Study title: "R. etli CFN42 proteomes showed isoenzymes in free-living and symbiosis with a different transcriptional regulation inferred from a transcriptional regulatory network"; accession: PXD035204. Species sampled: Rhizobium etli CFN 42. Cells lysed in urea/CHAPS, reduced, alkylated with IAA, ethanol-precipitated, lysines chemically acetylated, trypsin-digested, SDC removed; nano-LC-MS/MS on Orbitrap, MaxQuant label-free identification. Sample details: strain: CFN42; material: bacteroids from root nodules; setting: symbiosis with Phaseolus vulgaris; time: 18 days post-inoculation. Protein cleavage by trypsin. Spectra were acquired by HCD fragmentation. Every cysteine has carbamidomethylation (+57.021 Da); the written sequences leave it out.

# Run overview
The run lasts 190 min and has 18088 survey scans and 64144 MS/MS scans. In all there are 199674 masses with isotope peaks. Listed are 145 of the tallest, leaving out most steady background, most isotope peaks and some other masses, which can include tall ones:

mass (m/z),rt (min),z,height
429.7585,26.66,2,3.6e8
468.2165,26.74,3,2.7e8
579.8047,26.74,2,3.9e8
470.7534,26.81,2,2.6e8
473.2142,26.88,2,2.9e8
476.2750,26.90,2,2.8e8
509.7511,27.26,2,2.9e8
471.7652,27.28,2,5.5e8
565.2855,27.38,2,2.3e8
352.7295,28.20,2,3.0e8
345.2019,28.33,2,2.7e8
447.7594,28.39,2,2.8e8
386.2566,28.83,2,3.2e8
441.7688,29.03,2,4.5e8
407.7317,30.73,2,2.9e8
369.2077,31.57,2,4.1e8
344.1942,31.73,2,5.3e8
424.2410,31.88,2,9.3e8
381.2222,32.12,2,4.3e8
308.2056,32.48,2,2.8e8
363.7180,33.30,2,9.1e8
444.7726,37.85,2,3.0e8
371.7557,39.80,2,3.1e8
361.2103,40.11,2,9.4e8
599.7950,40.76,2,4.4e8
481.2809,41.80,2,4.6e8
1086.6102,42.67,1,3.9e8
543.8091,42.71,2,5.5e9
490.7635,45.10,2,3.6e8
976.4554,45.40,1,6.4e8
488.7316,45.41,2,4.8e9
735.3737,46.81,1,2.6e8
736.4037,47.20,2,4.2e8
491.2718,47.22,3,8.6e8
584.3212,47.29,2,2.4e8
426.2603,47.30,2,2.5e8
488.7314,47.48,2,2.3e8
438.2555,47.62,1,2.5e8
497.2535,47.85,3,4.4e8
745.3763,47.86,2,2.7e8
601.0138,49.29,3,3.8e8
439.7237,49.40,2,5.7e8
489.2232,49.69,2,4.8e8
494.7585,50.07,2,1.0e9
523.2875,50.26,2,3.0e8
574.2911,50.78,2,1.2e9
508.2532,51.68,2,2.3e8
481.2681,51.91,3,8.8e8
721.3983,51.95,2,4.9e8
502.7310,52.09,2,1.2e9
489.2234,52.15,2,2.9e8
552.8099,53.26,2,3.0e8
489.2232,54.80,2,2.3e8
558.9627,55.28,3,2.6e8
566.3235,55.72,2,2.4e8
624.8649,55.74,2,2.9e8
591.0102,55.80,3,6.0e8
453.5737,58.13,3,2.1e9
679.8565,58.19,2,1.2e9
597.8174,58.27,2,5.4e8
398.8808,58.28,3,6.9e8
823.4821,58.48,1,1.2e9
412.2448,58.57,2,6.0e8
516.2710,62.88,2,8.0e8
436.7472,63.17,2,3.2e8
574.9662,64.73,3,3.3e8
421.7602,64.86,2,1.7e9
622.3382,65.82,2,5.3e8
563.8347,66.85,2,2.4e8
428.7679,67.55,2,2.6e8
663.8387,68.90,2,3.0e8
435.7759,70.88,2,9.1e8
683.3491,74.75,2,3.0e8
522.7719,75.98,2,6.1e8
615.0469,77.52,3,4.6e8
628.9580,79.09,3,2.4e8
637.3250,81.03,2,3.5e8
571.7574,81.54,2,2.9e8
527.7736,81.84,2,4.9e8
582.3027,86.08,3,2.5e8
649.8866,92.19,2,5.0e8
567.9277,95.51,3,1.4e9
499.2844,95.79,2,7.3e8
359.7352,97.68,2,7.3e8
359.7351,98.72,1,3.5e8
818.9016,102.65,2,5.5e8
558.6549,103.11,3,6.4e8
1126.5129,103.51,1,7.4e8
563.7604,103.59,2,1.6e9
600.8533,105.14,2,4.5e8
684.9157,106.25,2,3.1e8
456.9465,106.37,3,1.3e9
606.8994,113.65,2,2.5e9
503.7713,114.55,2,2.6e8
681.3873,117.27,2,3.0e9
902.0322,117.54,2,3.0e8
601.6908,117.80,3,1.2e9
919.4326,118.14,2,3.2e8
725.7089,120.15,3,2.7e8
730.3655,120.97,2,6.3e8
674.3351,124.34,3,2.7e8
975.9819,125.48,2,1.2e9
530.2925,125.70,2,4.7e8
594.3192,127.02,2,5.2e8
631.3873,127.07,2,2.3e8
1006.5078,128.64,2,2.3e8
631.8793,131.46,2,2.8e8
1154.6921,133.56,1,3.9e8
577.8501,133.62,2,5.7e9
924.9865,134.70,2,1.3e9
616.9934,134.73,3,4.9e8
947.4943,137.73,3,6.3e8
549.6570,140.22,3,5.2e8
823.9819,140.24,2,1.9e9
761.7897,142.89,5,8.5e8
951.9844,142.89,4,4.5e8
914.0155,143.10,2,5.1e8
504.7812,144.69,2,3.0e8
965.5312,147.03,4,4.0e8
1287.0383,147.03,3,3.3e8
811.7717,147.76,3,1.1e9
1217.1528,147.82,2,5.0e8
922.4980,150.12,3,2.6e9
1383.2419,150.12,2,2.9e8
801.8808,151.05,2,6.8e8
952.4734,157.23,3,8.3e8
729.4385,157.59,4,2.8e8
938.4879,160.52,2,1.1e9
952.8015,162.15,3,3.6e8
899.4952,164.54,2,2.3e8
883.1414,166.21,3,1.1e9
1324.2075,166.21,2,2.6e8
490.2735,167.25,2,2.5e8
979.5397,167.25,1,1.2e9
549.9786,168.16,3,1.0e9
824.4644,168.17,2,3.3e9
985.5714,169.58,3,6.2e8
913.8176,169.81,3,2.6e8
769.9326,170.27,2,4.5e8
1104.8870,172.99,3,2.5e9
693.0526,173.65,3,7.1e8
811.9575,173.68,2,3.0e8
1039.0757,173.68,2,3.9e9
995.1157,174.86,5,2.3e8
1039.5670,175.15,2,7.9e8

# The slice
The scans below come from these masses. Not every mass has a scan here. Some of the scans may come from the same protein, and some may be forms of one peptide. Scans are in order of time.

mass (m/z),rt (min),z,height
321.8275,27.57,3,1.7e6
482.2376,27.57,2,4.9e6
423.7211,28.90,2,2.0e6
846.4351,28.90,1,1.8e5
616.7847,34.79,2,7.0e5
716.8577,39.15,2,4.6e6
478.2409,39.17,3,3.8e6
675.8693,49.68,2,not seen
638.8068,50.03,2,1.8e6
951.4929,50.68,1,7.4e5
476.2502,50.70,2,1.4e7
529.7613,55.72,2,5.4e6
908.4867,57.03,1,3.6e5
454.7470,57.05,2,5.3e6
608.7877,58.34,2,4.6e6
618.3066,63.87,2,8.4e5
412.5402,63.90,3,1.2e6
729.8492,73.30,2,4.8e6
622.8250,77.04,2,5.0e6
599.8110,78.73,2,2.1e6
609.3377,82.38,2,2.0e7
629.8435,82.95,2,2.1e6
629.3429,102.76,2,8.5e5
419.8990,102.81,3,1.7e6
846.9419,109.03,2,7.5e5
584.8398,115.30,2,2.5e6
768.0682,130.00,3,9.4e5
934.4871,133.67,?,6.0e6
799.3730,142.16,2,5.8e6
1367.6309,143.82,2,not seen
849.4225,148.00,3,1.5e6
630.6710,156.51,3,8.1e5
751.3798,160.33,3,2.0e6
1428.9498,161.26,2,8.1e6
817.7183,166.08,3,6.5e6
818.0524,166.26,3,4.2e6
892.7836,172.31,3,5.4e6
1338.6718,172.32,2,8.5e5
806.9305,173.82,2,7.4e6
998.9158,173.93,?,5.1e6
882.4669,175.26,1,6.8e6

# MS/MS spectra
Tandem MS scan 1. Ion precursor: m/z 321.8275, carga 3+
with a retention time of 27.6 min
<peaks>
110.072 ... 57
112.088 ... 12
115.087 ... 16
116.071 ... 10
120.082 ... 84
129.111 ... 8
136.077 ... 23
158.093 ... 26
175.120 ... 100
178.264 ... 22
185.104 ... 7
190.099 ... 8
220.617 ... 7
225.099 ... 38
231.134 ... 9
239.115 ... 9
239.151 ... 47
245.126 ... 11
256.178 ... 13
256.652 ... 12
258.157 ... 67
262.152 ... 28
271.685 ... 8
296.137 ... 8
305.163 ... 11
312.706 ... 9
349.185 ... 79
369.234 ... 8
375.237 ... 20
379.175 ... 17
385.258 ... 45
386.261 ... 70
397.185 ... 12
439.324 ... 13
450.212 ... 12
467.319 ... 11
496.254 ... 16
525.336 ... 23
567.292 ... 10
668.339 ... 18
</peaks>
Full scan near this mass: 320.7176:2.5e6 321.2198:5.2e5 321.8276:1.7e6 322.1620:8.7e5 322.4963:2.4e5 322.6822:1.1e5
Assignments:
ion	m/z
y1	175.120
y2	262.152
y3	349.185
y4	496.254
y5	567.292
y6	668.339
b3	296.137
b4	397.185
y1-NH3	158.093
y2-NH3	245.126
b4-H2O	379.175
b5-H2O	450.212
int SH	225.099
int HT	239.115
Imm-H	110.072
Imm-R-NH3	112.088
Imm-F	120.082
Peptide: ASHTAFSSR
Estimated probability: 99%
Lower-ranked matches: nothing close
Source protein: Probable chalcone synthase protein (RHE_PD00024, Q8KKV3)

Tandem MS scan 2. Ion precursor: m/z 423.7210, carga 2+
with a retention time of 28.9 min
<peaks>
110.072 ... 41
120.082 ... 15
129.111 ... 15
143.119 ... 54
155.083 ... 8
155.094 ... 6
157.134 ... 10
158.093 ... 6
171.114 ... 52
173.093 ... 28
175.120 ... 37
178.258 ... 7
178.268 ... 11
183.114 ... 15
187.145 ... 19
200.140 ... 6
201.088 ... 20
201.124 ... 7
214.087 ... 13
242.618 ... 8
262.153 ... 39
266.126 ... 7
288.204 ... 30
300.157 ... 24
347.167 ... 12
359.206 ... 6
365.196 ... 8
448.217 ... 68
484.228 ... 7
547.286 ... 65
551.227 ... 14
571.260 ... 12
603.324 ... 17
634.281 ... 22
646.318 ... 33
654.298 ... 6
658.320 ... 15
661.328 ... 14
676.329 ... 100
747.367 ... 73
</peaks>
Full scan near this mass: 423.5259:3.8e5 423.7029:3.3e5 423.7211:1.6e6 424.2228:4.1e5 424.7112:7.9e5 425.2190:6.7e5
Assignments:
ion	m/z
y1	175.120
y2	262.153
y4	448.217
y5	547.286
y6	676.329
y7	747.367
b2	171.114
b3	300.157
y1-NH3	158.093
y6-H2O	658.320
a2	143.119
int AE-CO	173.093
int AE	201.088
Peptide: VAEVGESR
Estimated probability: 99%
Lower-ranked matches: nothing close
Source protein: Ribosomal RNA large subunit methyltransferase H (rlmH, Q2K2W7)
Likely co-fragmented peptide: HQVWM(ox)SHGDR/3 at m/z 423.53, with b2 266.126, y3 347.167, b3 365.196, y4 484.228, y5 571.260

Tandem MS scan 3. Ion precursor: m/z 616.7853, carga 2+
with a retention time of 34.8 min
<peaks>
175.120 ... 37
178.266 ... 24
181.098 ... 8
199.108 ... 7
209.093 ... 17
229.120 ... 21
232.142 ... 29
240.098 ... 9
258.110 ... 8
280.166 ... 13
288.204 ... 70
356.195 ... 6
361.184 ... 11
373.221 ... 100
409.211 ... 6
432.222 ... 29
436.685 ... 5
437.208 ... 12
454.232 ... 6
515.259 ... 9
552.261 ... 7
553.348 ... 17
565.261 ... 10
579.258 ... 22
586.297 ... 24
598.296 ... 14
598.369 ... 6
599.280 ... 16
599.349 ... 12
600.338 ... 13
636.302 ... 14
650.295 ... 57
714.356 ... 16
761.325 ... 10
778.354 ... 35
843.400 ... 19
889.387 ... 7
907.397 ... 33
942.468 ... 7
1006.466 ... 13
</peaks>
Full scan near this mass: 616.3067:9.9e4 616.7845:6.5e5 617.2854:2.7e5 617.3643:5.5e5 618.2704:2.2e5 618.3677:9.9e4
Assignments:
ion	m/z
y1	175.120
y2	232.142
y3	361.184
y4	432.222
y5	579.258
y6	650.295
y7	778.354
y8	907.397
y9	1006.466
y10²⁺	552.261
y5-CH4SO	515.259
y6-CH4SO	586.297
y7-CH4SO	714.356
y7-NH3	761.325
y8-CH4SO	843.400
y8-H2O	889.387
y9-CH4SO	942.468
b2-H2O	209.093
b4-H2O	437.208
b5-H2O	565.261
b6-H2O	636.302
a2	199.108
int VE	229.120
int EQ-H2O	240.098
int EQ	258.110
int PVEQ	454.232
Peptide: EPVEQAM(ox)AEGR
Estimated probability: 99%
Lower-ranked matches: nothing close
Source protein: Guanylate kinase (gmk, Q2KA85)

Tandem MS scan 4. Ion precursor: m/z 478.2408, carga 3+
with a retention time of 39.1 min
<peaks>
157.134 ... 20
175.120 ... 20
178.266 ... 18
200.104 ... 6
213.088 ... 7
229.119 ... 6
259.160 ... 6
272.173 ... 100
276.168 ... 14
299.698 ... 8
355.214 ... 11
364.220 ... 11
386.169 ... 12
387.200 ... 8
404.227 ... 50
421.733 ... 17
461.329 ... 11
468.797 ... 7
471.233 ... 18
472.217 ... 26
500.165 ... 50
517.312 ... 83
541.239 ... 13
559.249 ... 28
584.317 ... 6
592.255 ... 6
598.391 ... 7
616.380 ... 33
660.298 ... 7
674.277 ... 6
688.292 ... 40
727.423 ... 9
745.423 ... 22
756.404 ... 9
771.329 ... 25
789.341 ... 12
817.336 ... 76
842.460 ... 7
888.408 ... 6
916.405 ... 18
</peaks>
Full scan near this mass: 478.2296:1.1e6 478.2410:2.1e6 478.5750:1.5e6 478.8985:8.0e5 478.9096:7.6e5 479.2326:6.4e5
Assignments:
ion	m/z
y1	175.120
y2	276.168
y3	404.227
y4	517.312
y4²⁺	259.160
y5	616.380
y6	745.423
b4	472.217
b5	559.249
b6	688.292
b7	817.336
b8	916.405
y3-NH3	387.200
b5-H2O	541.239
a6	660.298
a7	789.341
a8	888.408
int EV	229.119
Peptide: RAEDSEEVIQTR
Estimated probability: 99%
Lower-ranked matches: nothing close
Source protein: Guanylate kinase (gmk, Q2KA85)

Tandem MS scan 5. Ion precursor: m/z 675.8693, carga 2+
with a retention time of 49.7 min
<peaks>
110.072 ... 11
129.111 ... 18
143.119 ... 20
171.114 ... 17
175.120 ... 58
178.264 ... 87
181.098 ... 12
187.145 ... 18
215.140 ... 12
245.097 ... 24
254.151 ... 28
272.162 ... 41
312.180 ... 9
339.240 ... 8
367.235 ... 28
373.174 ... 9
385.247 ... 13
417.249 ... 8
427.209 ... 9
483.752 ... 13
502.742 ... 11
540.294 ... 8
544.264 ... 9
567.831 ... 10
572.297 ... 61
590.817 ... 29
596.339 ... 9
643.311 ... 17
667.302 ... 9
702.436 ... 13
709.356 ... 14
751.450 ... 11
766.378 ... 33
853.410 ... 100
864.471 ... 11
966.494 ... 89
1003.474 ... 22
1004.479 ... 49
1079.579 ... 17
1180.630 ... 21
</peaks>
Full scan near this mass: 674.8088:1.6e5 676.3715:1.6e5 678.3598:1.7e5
Assignments:
ion	m/z
y1	175.120
y2	312.180
y4	572.297
y5	709.356
y6	766.378
y7	853.410
y7²⁺	427.209
y8	966.494
y8²⁺	483.752
y9	1079.579
y9²⁺	540.294
y10	1180.630
y10²⁺	590.817
b2	171.114
b3	272.162
b4	385.247
b3-H2O	254.151
b4-H2O	367.235
a2	143.119
int TI-CO	187.145
int TI	215.140
Imm-H	110.072
Peptide: AVTILSGHPYHR
Estimated probability: 99%
Lower-ranked matches: nothing close
Source protein: Ribosomal RNA large subunit methyltransferase H (rlmH, Q2K2W7)

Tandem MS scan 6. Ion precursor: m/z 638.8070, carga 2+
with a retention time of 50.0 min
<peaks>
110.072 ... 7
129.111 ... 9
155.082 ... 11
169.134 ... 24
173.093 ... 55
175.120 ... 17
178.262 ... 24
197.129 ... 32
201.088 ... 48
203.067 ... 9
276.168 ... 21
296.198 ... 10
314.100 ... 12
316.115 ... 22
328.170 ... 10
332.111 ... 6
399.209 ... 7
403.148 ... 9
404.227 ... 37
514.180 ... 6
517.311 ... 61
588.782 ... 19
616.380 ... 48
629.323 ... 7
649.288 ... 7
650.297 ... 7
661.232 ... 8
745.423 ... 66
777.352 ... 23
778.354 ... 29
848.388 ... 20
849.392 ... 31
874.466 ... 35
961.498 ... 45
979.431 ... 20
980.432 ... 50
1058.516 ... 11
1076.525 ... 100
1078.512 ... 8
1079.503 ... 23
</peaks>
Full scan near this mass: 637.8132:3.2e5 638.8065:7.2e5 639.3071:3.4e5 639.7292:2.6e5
Compared with scan 4, the neutral mass is about 156.10 Da lighter. Recurring here: scan 4's y1, y2, y3, y4, y5 and y6. Moved by the same mass: scan 4's b4 to 316.115 (b3 here), b5 to 403.148 (b4 here), b7 to 661.232 (b6 here).
Assignments:
ion	m/z
y1	175.120
y2	276.168
y3	404.227
y4	517.311
y5	616.380
y6	745.423
y7	874.466
y8	961.498
y9	1076.525
b2	201.088
b3	316.115
b4	403.148
b6	661.232
y9-H2O	1058.516
b5-H2O	514.180
a2	173.093
int DS	203.067
int EDS-H2O	314.100
int EDS	332.111
Peptide: AEDSEEVIQTR
Estimated probability: 99%
Lower-ranked matches: nothing close
Source protein: Guanylate kinase (gmk, Q2KA85)

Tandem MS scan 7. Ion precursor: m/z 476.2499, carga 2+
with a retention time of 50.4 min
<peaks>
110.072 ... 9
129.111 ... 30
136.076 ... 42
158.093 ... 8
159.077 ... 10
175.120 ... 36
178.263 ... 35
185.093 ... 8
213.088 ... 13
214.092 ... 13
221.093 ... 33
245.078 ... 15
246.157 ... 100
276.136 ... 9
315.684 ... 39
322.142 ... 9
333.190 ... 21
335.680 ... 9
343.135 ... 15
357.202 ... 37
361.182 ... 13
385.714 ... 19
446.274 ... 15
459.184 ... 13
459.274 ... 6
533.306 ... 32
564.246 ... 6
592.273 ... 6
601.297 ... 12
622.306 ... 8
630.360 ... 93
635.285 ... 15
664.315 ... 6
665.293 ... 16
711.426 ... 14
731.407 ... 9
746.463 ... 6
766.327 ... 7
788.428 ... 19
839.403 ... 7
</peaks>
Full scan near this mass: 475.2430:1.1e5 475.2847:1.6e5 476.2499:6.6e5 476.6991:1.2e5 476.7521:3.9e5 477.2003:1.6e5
Assignments:
ion	m/z
y1	175.120
y3	333.190
y4	446.274
y5	533.306
y6	630.360
y6²⁺	315.684
y7	731.407
y8	788.428
b2	221.093
b3	322.142
y1-NH3	158.093
y7-H2O²⁺	357.202
y8-H2O²⁺	385.714
b6-H2O	601.297
int GT	159.077
int PS	185.093
Imm-Y	136.076
Peptide: YGTPSIASR
Estimated probability: 99%
Lower-ranked matches: nothing close
Source protein: Ferrochelatase (hemH, Q2K4C4)

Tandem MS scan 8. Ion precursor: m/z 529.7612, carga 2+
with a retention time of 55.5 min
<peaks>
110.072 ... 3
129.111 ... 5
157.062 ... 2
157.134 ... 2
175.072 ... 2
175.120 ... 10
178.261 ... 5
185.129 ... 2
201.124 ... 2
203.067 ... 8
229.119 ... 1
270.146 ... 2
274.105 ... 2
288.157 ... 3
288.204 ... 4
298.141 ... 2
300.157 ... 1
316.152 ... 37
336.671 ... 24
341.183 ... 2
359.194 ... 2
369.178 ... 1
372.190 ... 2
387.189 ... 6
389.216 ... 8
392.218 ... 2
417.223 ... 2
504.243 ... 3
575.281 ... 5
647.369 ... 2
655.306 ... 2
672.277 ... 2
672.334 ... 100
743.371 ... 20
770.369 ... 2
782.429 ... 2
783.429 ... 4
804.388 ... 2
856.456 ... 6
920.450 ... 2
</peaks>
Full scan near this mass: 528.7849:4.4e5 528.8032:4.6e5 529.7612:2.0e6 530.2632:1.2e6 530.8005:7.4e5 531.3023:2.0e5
Assignments:
ion	m/z
y1	175.120
y3	389.216
y4	504.243
y5	575.281
y6	672.334
y6²⁺	336.671
y7	743.371
y7²⁺	372.190
y8	856.456
b2	203.067
b3	316.152
b4	387.189
y6-NH3	655.306
b3-H2O	298.141
b4-H2O	369.178
a2	175.072
a3	288.157
a4	359.194
int LA-CO	157.134
int LA	185.129
int DL-CO	201.124
int DL	229.119
int DLA	300.157
Peptide: SDLAPADVDR
Estimated probability: 99%
Lower-ranked matches: nothing close
Source protein: Probable chalcone synthase protein (RHE_PD00024, Q8KKV3)

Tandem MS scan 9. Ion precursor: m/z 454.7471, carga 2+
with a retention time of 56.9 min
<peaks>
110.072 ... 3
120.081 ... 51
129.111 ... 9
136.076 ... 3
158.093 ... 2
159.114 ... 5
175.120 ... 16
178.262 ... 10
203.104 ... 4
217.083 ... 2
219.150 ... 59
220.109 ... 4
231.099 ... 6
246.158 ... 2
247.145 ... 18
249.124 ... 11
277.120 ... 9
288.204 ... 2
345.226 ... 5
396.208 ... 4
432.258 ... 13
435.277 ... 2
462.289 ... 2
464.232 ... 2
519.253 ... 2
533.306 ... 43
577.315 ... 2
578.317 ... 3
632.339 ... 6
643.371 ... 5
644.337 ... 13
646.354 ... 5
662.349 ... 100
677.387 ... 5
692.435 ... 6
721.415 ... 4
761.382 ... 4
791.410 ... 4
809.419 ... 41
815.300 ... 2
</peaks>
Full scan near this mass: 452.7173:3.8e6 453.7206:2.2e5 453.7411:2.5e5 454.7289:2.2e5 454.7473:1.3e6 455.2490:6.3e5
Assignments:
ion	m/z
y1	175.120
y2	288.204
y3	345.226
y4	432.258
y5	533.306
y6	662.349
y7	809.419
b2	247.145
y1-NH3	158.093
y6-H2O	644.337
y7-H2O	791.410
y7-H2O²⁺	396.208
a2	219.150
int ET-CO	203.104
int ET	231.099
int FE-CO	249.124
int FE	277.120
Imm-F	120.081
Peptide: VFETSGIR
Estimated probability: 99%
Lower-ranked matches: nothing close
Source protein: Probable chalcone synthase protein (RHE_PD00024, Q8KKV3)

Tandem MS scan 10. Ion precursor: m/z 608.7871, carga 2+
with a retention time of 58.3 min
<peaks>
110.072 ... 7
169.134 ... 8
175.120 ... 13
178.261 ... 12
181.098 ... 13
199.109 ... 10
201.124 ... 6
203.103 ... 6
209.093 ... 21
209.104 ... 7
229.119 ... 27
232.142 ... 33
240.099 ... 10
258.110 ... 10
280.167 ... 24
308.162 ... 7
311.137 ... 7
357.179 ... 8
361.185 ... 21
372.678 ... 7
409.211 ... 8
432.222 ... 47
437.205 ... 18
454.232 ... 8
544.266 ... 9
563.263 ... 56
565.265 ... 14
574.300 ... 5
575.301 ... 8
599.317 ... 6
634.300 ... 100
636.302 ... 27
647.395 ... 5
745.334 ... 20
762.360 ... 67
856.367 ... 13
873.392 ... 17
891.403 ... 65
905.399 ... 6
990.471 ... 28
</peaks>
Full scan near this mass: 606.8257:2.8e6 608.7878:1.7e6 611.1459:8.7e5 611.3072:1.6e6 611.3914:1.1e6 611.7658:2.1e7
Against scan 3, this peptide measures about 16.00 Da lighter. Recurring here: scan 3's y1, y2, y3 and y4. Moved by the same mass: scan 3's y5 to 563.263, y6 to 634.300, y7 to 762.360, y8 to 891.403, y9 to 990.471.
Assignments:
ion	m/z
y1	175.120
y2	232.142
y3	361.185
y4	432.222
y5	563.263
y6	634.300
y7	762.360
y8	891.403
y9	990.471
y10²⁺	544.266
y7-NH3	745.334
y7-H2O²⁺	372.678
y8-H2O	873.392
b2-H2O	209.093
b3-H2O	308.162
b4-H2O	437.205
b5-H2O	565.265
b6-H2O	636.302
a2	199.109
int VE-CO	201.124
int VE	229.119
int EQ-H2O	240.099
int EQ	258.110
int VEQ	357.179
int PVEQ	454.232
Peptide: EPVEQAMAEGR
Estimated probability: 99%
Lower-ranked matches: nothing close
Source protein: Guanylate kinase (gmk, Q2KA85)

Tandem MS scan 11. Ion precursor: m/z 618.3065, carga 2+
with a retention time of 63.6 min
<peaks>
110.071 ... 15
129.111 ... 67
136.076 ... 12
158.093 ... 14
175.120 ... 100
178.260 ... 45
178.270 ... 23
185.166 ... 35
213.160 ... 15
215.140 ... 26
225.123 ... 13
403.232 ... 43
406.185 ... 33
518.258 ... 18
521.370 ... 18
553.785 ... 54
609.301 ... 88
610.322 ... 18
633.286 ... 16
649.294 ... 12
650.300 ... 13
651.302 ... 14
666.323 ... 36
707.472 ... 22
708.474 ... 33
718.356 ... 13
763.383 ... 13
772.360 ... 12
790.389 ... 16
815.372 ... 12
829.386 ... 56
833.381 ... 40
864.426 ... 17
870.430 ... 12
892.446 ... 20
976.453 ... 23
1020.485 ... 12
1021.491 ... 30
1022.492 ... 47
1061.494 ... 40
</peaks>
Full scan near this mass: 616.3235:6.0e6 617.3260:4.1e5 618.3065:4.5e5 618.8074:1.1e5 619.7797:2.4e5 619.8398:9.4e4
Assignments:
ion	m/z
y1	175.120
y3	403.232
y4	518.258
y5	633.286
y9²⁺	553.785
b6	718.356
b7	833.381
b9	1061.494
y1-NH3	158.093
y6-NH3	772.360
y8-NH3	976.453
b2-H2O	225.123
b7-H2O	815.372
a2	215.140
parent-H2O²⁺	609.301
Peptide: ELGFRDDVER
Estimated probability: 99%
Lower-ranked matches: nothing close
Source protein: Probable chalcone synthase protein (RHE_PD00024, Q8KKV3)

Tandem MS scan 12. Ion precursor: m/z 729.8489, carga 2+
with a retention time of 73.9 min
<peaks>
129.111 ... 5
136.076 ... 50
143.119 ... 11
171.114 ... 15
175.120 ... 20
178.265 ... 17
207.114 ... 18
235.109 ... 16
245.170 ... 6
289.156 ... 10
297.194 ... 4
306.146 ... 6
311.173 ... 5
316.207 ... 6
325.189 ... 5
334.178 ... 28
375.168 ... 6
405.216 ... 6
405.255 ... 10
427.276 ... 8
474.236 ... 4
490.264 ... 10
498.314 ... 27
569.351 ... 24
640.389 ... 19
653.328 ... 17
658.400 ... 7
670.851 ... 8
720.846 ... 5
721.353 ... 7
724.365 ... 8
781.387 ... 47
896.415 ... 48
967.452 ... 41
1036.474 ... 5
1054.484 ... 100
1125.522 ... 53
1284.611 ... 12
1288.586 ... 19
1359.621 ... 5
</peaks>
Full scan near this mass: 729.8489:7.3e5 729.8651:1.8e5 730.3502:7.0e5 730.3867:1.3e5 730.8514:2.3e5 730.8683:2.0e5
Assignments:
ion	m/z
y1	175.120
y4	490.264
y5	653.328
y6	724.365
y7	781.387
y8	896.415
y9	967.452
y10	1054.484
y11	1125.522
y12	1288.586
y13	1359.621
b2	171.114
b3	334.178
b4	405.216
y10-H2O	1036.474
b5-H2O	474.236
a2	143.119
parent-H2O²⁺	720.846
int AY-CO	207.114
int AY	235.109
int AYA	306.146
Imm-Y	136.076
parent-H2O²⁺ iso1	721.353
Peptide: VAYASADGAYSVER
Estimated probability: 99%
Lower-ranked matches: nothing close
Source protein: Quinone oxidoreductase protein (qor, Q2K8H2)

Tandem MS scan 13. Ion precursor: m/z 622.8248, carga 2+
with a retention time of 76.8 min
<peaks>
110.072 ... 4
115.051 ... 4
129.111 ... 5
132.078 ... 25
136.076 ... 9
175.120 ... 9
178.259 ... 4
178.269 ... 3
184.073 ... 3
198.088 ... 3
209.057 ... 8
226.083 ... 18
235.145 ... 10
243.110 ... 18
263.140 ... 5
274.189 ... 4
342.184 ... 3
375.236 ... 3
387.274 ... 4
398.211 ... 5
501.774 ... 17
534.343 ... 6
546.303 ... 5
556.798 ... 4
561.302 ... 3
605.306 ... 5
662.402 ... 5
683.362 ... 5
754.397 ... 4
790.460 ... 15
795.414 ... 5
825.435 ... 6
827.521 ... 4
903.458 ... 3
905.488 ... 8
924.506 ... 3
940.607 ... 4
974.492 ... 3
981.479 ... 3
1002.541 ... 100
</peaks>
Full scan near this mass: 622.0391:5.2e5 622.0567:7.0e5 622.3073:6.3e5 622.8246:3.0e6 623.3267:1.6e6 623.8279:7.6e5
Assignments:
ion	m/z
y1	175.120
y2	274.189
y3	387.274
y4	534.343
y5	662.402
y6	790.460
y7	905.488
y8	1002.541
y8²⁺	501.774
b2	243.110
y9-H2O²⁺	556.798
b2-NH3	226.083
Peptide: NQPDQQFLVR
Estimated probability: 99%
Lower-ranked matches: nothing close
Source protein: Probable SAM-dependent methyltransferase protein (RHE_CH00752, Q2KC70)

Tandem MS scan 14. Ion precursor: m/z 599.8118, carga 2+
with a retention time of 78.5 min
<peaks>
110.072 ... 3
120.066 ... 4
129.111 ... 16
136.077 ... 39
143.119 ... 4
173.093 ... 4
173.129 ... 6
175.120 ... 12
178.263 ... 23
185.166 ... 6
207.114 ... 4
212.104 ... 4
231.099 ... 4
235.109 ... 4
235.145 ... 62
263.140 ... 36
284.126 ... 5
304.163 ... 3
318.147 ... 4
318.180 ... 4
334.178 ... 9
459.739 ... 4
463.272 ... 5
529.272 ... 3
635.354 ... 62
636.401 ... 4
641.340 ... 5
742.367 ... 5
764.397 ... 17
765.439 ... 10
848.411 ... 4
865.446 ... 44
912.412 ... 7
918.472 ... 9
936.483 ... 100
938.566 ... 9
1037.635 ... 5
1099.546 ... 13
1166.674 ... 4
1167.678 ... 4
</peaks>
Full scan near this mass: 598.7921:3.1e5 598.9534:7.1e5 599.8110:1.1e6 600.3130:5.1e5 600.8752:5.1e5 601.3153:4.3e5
Assignments:
ion	m/z
y1	175.120
y5	635.354
y5²⁺	318.180
y6	764.397
y7	865.446
y8	936.483
y9	1099.546
b2	263.140
b3	334.178
y7-NH3	848.411
y8-H2O	918.472
y8-H2O²⁺	459.739
a2	235.145
int AT	173.093
int YA-CO	207.114
int TE	231.099
int YA	235.109
Imm-Y	136.077
Peptide: VYATEPYLSR
Estimated probability: 99%
Lower-ranked matches: nothing close
Source protein: Uncharacterized protein (RHE_CH00767, Q2KC55)

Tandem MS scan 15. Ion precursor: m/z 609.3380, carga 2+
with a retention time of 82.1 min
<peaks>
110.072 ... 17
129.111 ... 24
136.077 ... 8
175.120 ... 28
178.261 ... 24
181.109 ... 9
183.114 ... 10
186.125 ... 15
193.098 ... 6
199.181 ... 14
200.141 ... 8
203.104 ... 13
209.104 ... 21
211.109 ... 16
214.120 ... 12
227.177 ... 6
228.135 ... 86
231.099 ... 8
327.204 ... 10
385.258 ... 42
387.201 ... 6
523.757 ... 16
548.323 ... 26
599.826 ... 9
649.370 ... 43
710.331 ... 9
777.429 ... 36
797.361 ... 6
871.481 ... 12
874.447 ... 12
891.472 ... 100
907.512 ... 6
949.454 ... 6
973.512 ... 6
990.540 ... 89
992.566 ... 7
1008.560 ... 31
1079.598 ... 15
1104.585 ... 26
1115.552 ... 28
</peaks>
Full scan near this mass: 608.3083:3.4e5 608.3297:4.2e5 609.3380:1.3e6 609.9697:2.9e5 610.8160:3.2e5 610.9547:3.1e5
Assignments:
ion	m/z
y1	175.120
y3	385.258
y4	548.323
y5	649.370
y6	777.429
y7	891.472
y8	990.540
y9	1104.585
b2	228.135
b3	327.204
y7-NH3	874.447
y8-NH3	973.512
b2-NH3	211.109
a2	200.141
int NV-CO	186.125
int NV	214.120
Imm-Y	136.077
Peptide: INVNQTYPLR
Estimated probability: 99%
Lower-ranked matches: nothing close
Source protein: Quinone oxidoreductase protein (qor, Q2K8H2)

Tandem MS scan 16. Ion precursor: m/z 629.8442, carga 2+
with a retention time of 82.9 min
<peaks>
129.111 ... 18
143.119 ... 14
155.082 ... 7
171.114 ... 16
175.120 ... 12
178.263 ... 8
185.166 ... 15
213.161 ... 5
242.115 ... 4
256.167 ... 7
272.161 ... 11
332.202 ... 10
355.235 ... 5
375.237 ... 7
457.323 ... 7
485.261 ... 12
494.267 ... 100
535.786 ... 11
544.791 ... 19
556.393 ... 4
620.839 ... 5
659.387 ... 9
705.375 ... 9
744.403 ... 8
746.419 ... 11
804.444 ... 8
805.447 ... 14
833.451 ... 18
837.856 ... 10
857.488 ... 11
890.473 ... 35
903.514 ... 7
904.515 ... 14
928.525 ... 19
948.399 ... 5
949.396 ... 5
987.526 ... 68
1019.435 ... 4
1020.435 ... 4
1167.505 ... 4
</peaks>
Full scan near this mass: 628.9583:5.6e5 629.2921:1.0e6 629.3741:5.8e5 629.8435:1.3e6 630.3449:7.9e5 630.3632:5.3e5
Assignments:
ion	m/z
y1	175.120
y3	375.237
y6	659.387
y7	746.419
y8	833.451
y9	890.473
y10	987.526
y10²⁺	494.267
y11²⁺	544.791
b2	171.114
b3	272.161
y10-H2O²⁺	485.261
y11-H2O²⁺	535.786
a2	143.119
parent-H2O²⁺	620.839
int PG	155.082
int PGS	242.115
Peptide: GLTPGSSGNISLR
Estimated probability: 99%
Lower-ranked matches: nothing close
Source protein: 3-oxo-tetronate 4-phosphate decarboxylase (RHE_PF00343, Q2JYV3)

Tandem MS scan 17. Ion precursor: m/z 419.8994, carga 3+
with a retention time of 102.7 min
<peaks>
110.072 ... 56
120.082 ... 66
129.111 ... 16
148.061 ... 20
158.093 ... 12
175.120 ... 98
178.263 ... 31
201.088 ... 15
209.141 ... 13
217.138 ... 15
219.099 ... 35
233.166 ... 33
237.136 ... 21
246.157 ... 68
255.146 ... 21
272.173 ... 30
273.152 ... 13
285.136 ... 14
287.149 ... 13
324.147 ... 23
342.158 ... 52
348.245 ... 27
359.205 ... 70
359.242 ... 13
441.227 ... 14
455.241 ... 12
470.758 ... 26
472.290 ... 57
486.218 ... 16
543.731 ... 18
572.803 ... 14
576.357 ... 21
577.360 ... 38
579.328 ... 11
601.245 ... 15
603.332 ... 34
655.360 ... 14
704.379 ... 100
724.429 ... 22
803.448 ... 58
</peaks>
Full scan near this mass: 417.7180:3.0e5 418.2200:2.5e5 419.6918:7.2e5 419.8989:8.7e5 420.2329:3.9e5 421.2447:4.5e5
Assignments:
ion	m/z
y1	175.120
y2	272.173
y3	359.205
y4	472.290
y5	603.332
y6	704.379
y7	803.448
y8²⁺	470.758
y10²⁺	572.803
b4	455.241
b6	655.360
y1-NH3	158.093
y2-NH3	255.146
int HV-CO	209.141
int HV	237.136
int FH	285.136
int GFH	342.158
int GFHV	441.227
Imm-H	110.072
Imm-F	120.082
Peptide: LGFHVTMISPR
Estimated probability: 99%
Lower-ranked matches: nothing close
Source protein: Probable carbohydrate kinase protein (RHE_CH02324, Q2K7T2)

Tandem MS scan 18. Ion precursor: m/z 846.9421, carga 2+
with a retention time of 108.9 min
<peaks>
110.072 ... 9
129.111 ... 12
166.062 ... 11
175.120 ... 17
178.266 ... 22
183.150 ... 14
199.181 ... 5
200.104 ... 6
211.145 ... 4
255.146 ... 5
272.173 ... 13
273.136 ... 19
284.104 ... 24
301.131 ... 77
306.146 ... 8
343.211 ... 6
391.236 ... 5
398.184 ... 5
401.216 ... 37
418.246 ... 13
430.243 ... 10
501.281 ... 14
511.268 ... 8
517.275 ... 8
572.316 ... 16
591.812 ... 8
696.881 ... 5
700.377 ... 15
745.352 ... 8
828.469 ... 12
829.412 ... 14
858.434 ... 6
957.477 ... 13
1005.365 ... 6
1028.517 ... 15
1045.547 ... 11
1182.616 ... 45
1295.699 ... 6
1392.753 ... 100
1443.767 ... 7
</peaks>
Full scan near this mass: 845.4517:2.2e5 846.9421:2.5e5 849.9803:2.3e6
Assignments:
ion	m/z
y1	175.120
y3	401.216
y7	745.352
y8	858.434
y11	1182.616
y11²⁺	591.812
y12	1295.699
y13	1392.753
y13²⁺	696.881
b2	301.131
b3	398.184
b4	511.268
b9-H2O²⁺	501.281
a2	273.136
int PL-CO	183.150
int PL	211.145
Imm-H	110.072
Peptide: YHPLPNLLAASDPER
Estimated probability: 99%
Lower-ranked matches: nothing close
Source protein: Hypothetical conserved protein (RHE_CH02137, Q2K8B5)

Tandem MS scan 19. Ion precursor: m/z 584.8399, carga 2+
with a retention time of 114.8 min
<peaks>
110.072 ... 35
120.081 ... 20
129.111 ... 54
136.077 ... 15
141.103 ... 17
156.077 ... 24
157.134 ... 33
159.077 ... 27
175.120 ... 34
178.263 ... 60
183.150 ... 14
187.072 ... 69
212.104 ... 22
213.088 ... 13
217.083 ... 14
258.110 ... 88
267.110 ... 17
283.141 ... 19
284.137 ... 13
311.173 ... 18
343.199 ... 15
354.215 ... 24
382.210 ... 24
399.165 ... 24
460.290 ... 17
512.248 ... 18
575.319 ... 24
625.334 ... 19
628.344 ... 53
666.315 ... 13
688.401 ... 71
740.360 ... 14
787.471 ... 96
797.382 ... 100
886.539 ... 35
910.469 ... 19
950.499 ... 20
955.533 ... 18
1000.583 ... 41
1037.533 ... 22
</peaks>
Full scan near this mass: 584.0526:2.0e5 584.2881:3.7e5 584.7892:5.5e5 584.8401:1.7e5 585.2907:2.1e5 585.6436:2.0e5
Assignments:
ion	m/z
y1	175.120
y4	460.290
y5	575.319
y6	688.401
y7	787.471
y8	886.539
y9	1000.583
b3	283.141
b4	382.210
a2	141.103
a4	354.215
int PNV	311.173
Peptide: APNVVLDAITR
Estimated probability: 99%
Lower-ranked matches: nothing close
Source protein: Hypothetical conserved protein (RHE_CH02137, Q2K8B5)
Likely co-fragmented peptide: GEAIGDLLDQH/2 at m/z 584.29, with y1 156.077, b2 187.072, b3 258.110, y2 284.137, y3 399.165, y4 512.248, y5 625.334, y6 740.360, y7 797.382, y8 910.469

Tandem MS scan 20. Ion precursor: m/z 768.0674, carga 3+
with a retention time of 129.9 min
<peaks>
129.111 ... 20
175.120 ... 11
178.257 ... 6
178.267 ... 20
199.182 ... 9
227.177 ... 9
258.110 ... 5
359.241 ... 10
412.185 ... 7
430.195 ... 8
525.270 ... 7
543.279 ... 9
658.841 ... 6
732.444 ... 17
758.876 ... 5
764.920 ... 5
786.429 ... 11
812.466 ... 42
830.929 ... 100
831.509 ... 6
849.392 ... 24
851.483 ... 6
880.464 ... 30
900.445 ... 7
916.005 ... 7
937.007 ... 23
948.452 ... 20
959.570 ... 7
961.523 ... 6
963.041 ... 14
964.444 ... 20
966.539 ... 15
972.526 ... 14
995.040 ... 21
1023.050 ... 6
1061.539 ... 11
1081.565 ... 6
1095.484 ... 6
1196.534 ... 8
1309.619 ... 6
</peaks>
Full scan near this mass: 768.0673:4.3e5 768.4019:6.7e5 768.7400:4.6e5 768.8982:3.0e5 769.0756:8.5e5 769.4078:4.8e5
Assignments:
ion	m/z
y1	175.120
y3	359.241
y8	812.466
y11	1081.565
y15²⁺	830.929
y16²⁺	880.464
y17²⁺	937.007
y18²⁺	972.526
y19²⁺	1023.050
b3	258.110
b5	430.195
b6	543.279
b5-H2O	412.185
b6-H2O	525.270
Peptide: AGETALVPYYRPGDPAVADAIR
Estimated probability: 90%
Lower-ranked matches: nothing close
Source protein: 3-oxo-tetronate 4-phosphate decarboxylase (RHE_PF00343, Q2JYV3)

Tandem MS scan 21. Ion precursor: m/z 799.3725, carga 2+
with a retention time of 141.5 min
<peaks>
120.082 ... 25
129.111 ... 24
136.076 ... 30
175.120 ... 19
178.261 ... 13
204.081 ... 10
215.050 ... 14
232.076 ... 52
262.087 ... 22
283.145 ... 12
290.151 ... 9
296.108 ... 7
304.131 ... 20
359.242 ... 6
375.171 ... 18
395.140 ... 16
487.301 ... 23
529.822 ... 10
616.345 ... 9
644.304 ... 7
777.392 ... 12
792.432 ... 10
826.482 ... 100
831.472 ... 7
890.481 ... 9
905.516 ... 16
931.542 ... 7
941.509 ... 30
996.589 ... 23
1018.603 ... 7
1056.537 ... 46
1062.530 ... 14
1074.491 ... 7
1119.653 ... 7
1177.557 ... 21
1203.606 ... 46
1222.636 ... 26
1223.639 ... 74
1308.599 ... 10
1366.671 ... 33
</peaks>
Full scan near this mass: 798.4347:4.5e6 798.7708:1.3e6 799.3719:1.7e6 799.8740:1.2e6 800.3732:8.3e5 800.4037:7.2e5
Assignments:
ion	m/z
y1	175.120
y3	359.242
y5	487.301
y6	616.345
y8	826.482
y9	941.509
y10	1056.537
y11	1203.606
y12	1366.671
b2	232.076
b3	395.140
a2	204.081
Imm-F	120.082
Imm-Y	136.076
Peptide: ACYFDDPLEGAALR
Estimated probability: 99%
Lower-ranked matches: nothing close
Source protein: Probable SAM-dependent methyltransferase protein (RHE_CH00752, Q2KC70)

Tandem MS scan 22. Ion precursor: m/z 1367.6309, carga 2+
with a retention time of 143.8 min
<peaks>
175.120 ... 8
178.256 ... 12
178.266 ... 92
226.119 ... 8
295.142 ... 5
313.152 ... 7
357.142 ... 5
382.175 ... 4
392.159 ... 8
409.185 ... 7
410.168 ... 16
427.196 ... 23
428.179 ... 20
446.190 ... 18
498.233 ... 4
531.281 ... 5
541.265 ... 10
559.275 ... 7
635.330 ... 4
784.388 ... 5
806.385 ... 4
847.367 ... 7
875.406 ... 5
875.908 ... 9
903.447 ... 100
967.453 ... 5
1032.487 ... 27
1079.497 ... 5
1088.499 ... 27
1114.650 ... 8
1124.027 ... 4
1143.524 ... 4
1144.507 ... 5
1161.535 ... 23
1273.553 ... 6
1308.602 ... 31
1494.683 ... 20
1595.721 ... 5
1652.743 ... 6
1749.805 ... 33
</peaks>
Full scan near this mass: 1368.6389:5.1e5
Assignments:
ion	m/z
y1	175.120
y6	635.330
y10	903.447
y11	1032.487
y12	1161.535
y13	1308.602
y14	1494.683
y15	1595.721
y16	1652.743
y17	1749.805
y17²⁺	875.406
y22²⁺	1088.499
y23²⁺	1124.027
b6	559.275
b9	784.388
y12-H2O	1143.524
y12-NH3	1144.507
y22-H2O²⁺	1079.497
b6-H2O	541.265
b11-H2O	967.453
a6	531.281
int APG	226.119
int PGAS	313.152
int PGASN	427.196
y17²⁺ iso1	875.908
Peptide: ISGETAPGASNPGTWFEEPGGGGFNAAR
Estimated probability: 99%
Lower-ranked matches: nothing close
Source protein: Probable carbohydrate kinase protein (RHE_CH02324, Q2K7T2)

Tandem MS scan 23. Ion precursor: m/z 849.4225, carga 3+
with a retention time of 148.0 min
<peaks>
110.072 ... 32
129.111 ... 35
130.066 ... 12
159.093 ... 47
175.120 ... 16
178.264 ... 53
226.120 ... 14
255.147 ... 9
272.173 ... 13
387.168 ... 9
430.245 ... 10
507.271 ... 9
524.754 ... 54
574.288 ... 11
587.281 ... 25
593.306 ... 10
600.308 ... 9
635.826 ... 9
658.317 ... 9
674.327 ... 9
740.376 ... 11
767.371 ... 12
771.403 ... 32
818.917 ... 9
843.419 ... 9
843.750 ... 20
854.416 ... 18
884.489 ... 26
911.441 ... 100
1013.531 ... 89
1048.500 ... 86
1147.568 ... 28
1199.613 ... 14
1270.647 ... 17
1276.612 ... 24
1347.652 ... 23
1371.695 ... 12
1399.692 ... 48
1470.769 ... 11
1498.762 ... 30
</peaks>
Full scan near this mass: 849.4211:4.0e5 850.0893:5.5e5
Assignments:
ion	m/z
y1	175.120
y2	272.173
y4	430.245
y5	593.306
y6	740.376
y7	854.416
y8	911.441
y9	1048.500
y9²⁺	524.754
y10	1147.568
y10²⁺	574.288
y11	1276.612
y12	1347.652
y12²⁺	674.327
y13²⁺	767.371
b5	587.281
b6	658.317
b7	771.403
b8	884.489
b9	1013.531
b9²⁺	507.271
b10	1199.613
b10²⁺	600.308
b11	1270.647
b11²⁺	635.826
b12	1399.692
b13	1498.762
y2-NH3	255.147
a12	1371.695
a13	1470.769
parent-H2O³⁺	843.419
parent-NH3³⁺	843.750
int EWA	387.168
Imm-H	110.072
Imm-W	159.093
Peptide: LRDSDALLEWAEVHGNFYGTPR
Estimated probability: 99%
Lower-ranked matches: nothing close
Source protein: Guanylate kinase (gmk, Q2KA85)

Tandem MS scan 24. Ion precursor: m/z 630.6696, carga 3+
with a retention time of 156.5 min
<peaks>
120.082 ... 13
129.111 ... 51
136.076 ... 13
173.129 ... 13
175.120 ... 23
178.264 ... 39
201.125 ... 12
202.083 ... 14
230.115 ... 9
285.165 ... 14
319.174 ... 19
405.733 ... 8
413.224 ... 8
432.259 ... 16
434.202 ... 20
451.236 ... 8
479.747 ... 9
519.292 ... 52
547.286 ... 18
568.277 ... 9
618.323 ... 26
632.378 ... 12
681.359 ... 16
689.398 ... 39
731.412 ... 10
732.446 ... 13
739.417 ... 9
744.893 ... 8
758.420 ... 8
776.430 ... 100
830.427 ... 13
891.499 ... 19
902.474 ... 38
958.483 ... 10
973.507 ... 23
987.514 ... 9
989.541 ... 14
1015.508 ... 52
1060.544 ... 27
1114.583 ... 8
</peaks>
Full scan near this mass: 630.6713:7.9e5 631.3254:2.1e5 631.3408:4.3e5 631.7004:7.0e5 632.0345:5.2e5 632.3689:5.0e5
Assignments:
ion	m/z
y1	175.120
y3	319.174
y4	432.259
y5	519.292
y6	632.378
y7	689.398
y8	776.430
y11	989.541
b8	830.427
b10	958.483
b11	1015.508
b12	1114.583
y8-H2O	758.420
a11	987.514
int LS-CO	173.129
int LS	201.125
Imm-F	120.082
Peptide: VPVFGLGCAGGVSGLSIGSR
Estimated probability: 99%
Lower-ranked matches: nothing close
Source protein: Probable chalcone synthase protein (RHE_PD00024, Q8KKV3)

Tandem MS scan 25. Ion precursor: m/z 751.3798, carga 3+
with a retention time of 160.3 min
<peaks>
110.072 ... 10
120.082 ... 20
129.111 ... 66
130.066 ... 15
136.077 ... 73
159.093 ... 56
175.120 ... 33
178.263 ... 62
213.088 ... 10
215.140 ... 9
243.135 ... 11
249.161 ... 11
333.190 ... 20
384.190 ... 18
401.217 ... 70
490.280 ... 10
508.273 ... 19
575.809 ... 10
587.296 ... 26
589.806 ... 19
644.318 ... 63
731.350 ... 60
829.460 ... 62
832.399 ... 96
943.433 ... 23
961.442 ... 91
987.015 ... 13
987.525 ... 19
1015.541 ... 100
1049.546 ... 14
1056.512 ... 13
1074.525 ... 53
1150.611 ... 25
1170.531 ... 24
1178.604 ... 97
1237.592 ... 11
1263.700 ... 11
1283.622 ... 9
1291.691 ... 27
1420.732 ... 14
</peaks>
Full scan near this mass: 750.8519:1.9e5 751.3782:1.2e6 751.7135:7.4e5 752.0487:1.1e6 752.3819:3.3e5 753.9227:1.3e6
Assignments:
ion	m/z
y1	175.120
y3	401.217
y4	587.296
y5	644.318
y6	731.350
y7	832.399
y8	961.442
y9	1074.525
y10	1237.592
b4	490.280
b7	829.460
b8	1015.541
b8²⁺	508.273
b9	1178.604
b9²⁺	589.806
b10	1291.691
b11	1420.732
y3-NH3	384.190
y8-H2O	943.433
y9-H2O	1056.512
a9	1150.611
a10	1263.700
int IE-CO	215.140
int IE	243.135
Imm-Y	136.077
Imm-W	159.093
Peptide: YAVRPIEWYLETSGWPER
Estimated probability: 99%
Lower-ranked matches: nothing close
Source protein: Probable chalcone synthase protein (RHE_PD00024, Q8KKV3)

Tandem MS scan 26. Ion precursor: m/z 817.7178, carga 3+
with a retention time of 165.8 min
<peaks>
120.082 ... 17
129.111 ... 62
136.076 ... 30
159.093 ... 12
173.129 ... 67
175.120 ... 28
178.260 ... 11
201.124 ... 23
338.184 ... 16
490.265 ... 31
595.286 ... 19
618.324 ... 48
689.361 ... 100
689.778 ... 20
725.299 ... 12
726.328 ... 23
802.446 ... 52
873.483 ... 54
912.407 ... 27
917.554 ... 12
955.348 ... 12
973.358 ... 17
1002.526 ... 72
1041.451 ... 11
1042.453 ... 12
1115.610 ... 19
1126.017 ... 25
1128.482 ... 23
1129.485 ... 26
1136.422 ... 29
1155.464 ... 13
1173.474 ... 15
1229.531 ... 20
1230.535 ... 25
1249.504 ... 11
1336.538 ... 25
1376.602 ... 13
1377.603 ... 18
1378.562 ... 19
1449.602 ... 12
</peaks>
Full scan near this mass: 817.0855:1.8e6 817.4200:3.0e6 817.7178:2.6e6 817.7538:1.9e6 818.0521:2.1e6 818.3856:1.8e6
Assignments:
ion	m/z
y1	175.120
y4	490.265
y5	618.324
y6	689.361
y7	802.446
y8	873.483
y9	1002.526
y10	1115.610
y19²⁺	1126.017
b2	201.124
b10	1173.474
b11	1336.538
b10-H2O	1155.464
a2	173.129
Imm-Y	136.076
Peptide: TVPDYHDDETYIEALAQSVER
Estimated probability: 99%
Lower-ranked matches: nothing close
Source protein: Ferrochelatase (hemH, Q2K4C4)

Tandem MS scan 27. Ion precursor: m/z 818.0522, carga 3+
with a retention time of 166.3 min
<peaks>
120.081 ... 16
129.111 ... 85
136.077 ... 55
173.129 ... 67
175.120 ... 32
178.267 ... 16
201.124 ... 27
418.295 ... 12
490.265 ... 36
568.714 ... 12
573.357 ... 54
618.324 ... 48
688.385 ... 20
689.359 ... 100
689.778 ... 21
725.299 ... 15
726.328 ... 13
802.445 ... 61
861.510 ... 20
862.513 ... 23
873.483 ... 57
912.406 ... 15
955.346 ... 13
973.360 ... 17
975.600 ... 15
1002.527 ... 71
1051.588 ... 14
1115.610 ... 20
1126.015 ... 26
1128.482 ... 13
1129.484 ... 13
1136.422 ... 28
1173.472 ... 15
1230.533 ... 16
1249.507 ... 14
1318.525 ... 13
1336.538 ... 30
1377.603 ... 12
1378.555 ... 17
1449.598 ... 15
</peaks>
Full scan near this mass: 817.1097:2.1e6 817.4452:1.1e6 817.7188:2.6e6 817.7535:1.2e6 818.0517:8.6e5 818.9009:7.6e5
Assignments:
ion	m/z
y1	175.120
y4	490.265
y5	618.324
y6	689.359
y7	802.445
y8	873.483
y9	1002.527
y10	1115.610
y19²⁺	1126.015
b2	201.124
b10	1173.472
b11	1336.538
b11-H2O	1318.525
a2	173.129
Imm-Y	136.077
Peptide: TVPDYHDDETYIEALAQSVER via the M+1 peak
Estimated probability: 99%
Lower-ranked matches: nothing close
Source protein: Ferrochelatase (hemH, Q2K4C4)

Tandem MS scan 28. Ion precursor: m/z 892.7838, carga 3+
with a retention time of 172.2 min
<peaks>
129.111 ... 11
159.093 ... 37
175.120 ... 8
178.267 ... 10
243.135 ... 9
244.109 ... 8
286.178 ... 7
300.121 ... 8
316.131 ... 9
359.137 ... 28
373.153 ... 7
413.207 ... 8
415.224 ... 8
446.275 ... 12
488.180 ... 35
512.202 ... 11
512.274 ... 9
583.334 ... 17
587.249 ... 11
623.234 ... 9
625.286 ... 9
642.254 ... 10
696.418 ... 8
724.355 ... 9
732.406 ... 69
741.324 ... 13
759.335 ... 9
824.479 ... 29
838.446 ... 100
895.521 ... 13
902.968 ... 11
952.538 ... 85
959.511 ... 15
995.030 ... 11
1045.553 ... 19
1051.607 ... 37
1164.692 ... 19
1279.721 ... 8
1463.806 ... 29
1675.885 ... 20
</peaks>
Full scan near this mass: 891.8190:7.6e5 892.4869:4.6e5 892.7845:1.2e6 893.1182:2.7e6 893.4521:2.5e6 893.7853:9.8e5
Assignments:
ion	m/z
y1	175.120
y4	446.275
y5	583.334
y6	696.418
y8	824.479
y9	895.521
y10	952.538
y11	1051.607
y12	1164.692
y13	1279.721
y15	1463.806
y15²⁺	732.406
y17	1675.885
y17²⁺	838.446
y18²⁺	902.968
y19²⁺	959.511
y20²⁺	995.030
y21²⁺	1045.553
b3	359.137
b4	488.180
b5	587.249
b7	759.335
b7-H2O	741.324
int LE	243.135
int GW	244.109
int TAL	286.178
int DPS	300.121
int WE	316.131
int GWE	373.153
int PSDL	413.207
int TALE	415.224
int PDPSD	512.202
int PSDLV	512.274
int PDPSDL	625.286
Imm-W	159.093
Peptide: DGWEVTALEPDPSDLVGAGAIHSLAR
Estimated probability: 99%
Lower-ranked matches: nothing close
Source protein: Probable SAM-dependent methyltransferase protein (RHE_CH00752, Q2KC70)

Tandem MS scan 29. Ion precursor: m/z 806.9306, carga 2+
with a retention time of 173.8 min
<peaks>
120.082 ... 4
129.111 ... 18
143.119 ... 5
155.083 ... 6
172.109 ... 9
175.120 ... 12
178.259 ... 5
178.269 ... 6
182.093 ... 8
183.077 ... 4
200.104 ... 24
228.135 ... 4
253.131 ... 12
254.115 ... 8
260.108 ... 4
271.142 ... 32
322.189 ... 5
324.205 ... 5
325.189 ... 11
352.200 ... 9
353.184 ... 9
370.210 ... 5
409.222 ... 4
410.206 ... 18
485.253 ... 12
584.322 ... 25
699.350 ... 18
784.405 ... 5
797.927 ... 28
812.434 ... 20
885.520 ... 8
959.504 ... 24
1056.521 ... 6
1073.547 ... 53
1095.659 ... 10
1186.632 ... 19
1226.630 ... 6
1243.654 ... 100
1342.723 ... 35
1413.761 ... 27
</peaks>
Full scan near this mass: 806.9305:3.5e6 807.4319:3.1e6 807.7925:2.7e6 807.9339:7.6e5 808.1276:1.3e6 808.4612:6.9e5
Assignments:
ion	m/z
y1	175.120
y2	322.189
y3	485.253
y4	584.322
y5	699.350
y6	812.434
y7	959.504
y8	1073.547
y9	1186.632
y10	1243.654
y11	1342.723
y12	1413.761
b2	200.104
b3	271.142
b4	370.210
y8-NH3	1056.521
y10-NH3	1226.630
b2-H2O	182.093
b2-NH3	183.077
b3-H2O	253.131
b3-NH3	254.115
b4-H2O	352.200
b4-NH3	353.184
b5-H2O	409.222
b5-NH3	410.206
b8-NH3	784.405
a2	172.109
parent-H2O²⁺	797.927
int LN	228.135
Imm-F	120.082
Peptide: QAAVGLNFIDVYFR
Estimated probability: 99%
Lower-ranked matches: nothing close
Source protein: Quinone oxidoreductase protein (qor, Q2K8H2)

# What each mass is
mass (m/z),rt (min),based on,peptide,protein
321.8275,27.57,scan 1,ASHTAFSSR,Probable chalcone synthase protein (Q8KKV3)
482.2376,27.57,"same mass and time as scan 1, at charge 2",ASHTAFSSR,Probable chalcone synthase protein (Q8KKV3)
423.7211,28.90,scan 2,VAEVGESR,rlmH
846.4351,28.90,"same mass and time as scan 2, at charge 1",VAEVGESR,rlmH
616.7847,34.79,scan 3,EPVEQAM(ox)AEGR,gmk
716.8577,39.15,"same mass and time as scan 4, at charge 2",RAEDSEEVIQTR,gmk
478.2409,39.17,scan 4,RAEDSEEVIQTR,gmk
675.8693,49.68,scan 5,AVTILSGHPYHR,rlmH
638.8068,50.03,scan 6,AEDSEEVIQTR,gmk
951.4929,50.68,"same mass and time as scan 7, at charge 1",YGTPSIASR,hemH
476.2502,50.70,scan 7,YGTPSIASR,hemH
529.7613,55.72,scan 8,SDLAPADVDR,Probable chalcone synthase protein (Q8KKV3)
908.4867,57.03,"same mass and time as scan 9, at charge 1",VFETSGIR,Probable chalcone synthase protein (Q8KKV3)
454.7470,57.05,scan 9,VFETSGIR,Probable chalcone synthase protein (Q8KKV3)
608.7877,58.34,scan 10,EPVEQAMAEGR,gmk
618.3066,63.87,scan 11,ELGFRDDVER,Probable chalcone synthase protein (Q8KKV3)
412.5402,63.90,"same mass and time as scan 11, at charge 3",ELGFRDDVER,Probable chalcone synthase protein (Q8KKV3)
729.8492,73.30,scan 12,VAYASADGAYSVER,qor
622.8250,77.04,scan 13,NQPDQQFLVR,Probable SAM-dependent methyltransferase protein (Q2KC70)
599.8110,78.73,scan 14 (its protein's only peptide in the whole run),VYATEPYLSR,Uncharacterized protein (Q2KC55) (rests on one peptide)
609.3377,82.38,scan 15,INVNQTYPLR,qor
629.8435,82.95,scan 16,GLTPGSSGNISLR,3-oxo-tetronate 4-phosphate decarboxylase (Q2JYV3)
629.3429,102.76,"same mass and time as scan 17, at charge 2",LGFHVTMISPR,Probable carbohydrate kinase protein (Q2K7T2)
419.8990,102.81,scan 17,LGFHVTMISPR,Probable carbohydrate kinase protein (Q2K7T2)
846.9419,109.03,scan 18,YHPLPNLLAASDPER,Hypothetical conserved protein (Q2K8B5)
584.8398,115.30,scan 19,APNVVLDAITR,Hypothetical conserved protein (Q2K8B5)
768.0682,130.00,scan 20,AGETALVPYYRPGDPAVADAIR,3-oxo-tetronate 4-phosphate decarboxylase (Q2JYV3)
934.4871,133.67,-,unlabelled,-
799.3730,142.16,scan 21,ACYFDDPLEGAALR,Probable SAM-dependent methyltransferase protein (Q2KC70)
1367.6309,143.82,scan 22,ISGETAPGASNPGTWFEEPGGGGFNAAR,Probable carbohydrate kinase protein (Q2K7T2)
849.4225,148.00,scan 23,LRDSDALLEWAEVHGNFYGTPR,gmk
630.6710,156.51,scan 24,VPVFGLGCAGGVSGLSIGSR,Probable chalcone synthase protein (Q8KKV3)
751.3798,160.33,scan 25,YAVRPIEWYLETSGWPER,Probable chalcone synthase protein (Q8KKV3)
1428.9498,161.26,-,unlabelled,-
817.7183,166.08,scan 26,TVPDYHDDETYIEALAQSVER,hemH
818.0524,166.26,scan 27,TVPDYHDDETYIEALAQSVER via the M+1 peak,hemH
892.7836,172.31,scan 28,DGWEVTALEPDPSDLVGAGAIHSLAR,Probable SAM-dependent methyltransferase protein (Q2KC70)
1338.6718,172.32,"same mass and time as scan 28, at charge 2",DGWEVTALEPDPSDLVGAGAIHSLAR,Probable SAM-dependent methyltransferase protein (Q2KC70)
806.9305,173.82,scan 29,QAAVGLNFIDVYFR,qor
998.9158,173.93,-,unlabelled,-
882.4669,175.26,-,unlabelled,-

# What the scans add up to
- Scans 1, 8, 9, 11, 24 and 25: 6 peptides of Probable chalcone synthase protein (RHE_PD00024, Q8KKV3). These scans cover residues 27-35, 45-52, 55-72, 125-154 and 262-271 of its 350 residues.
- Scans 2 and 5: 2 peptides of Ribosomal RNA large subunit methyltransferase H (rlmH, Q2K2W7). These scans cover residues 41-48 and 148-159 of its 160 residues.
- Scans 3, 4, 6, 10 and 23: 4 peptides of Guanylate kinase (gmk, Q2KA85). These scans cover residues 74-106 and 148-159 of its 220 residues.
- Scans 7, 26 and 27: 2 peptides of Ferrochelatase (hemH, Q2K4C4). These scans cover residues 121-129 and 177-197 of its 344 residues.
- Scans 12, 15 and 29: 3 peptides of Quinone oxidoreductase protein (qor, Q2K8H2). These scans cover residues 37-50, 87-100 and 295-304 of its 326 residues.
- Scans 13, 21 and 28: 3 peptides of Probable SAM-dependent methyltransferase protein (RHE_CH00752, Q2KC70). These scans cover residues 12-35 and 73-98 of its 286 residues.
- Scans 16 and 20: 2 peptides of 3-oxo-tetronate 4-phosphate decarboxylase (RHE_PF00343, Q2JYV3). These scans cover residues 21-33 and 125-146 of its 222 residues.
- Scans 17 and 22: 2 peptides of Probable carbohydrate kinase protein (RHE_CH02324, Q2K7T2). These scans cover residues 24-51 and 56-66 of its 319 residues.
- Scans 18 and 19: 2 peptides of Hypothetical conserved protein (RHE_CH02137, Q2K8B5). These scans cover residues 16-26 and 92-106 of its 226 residues.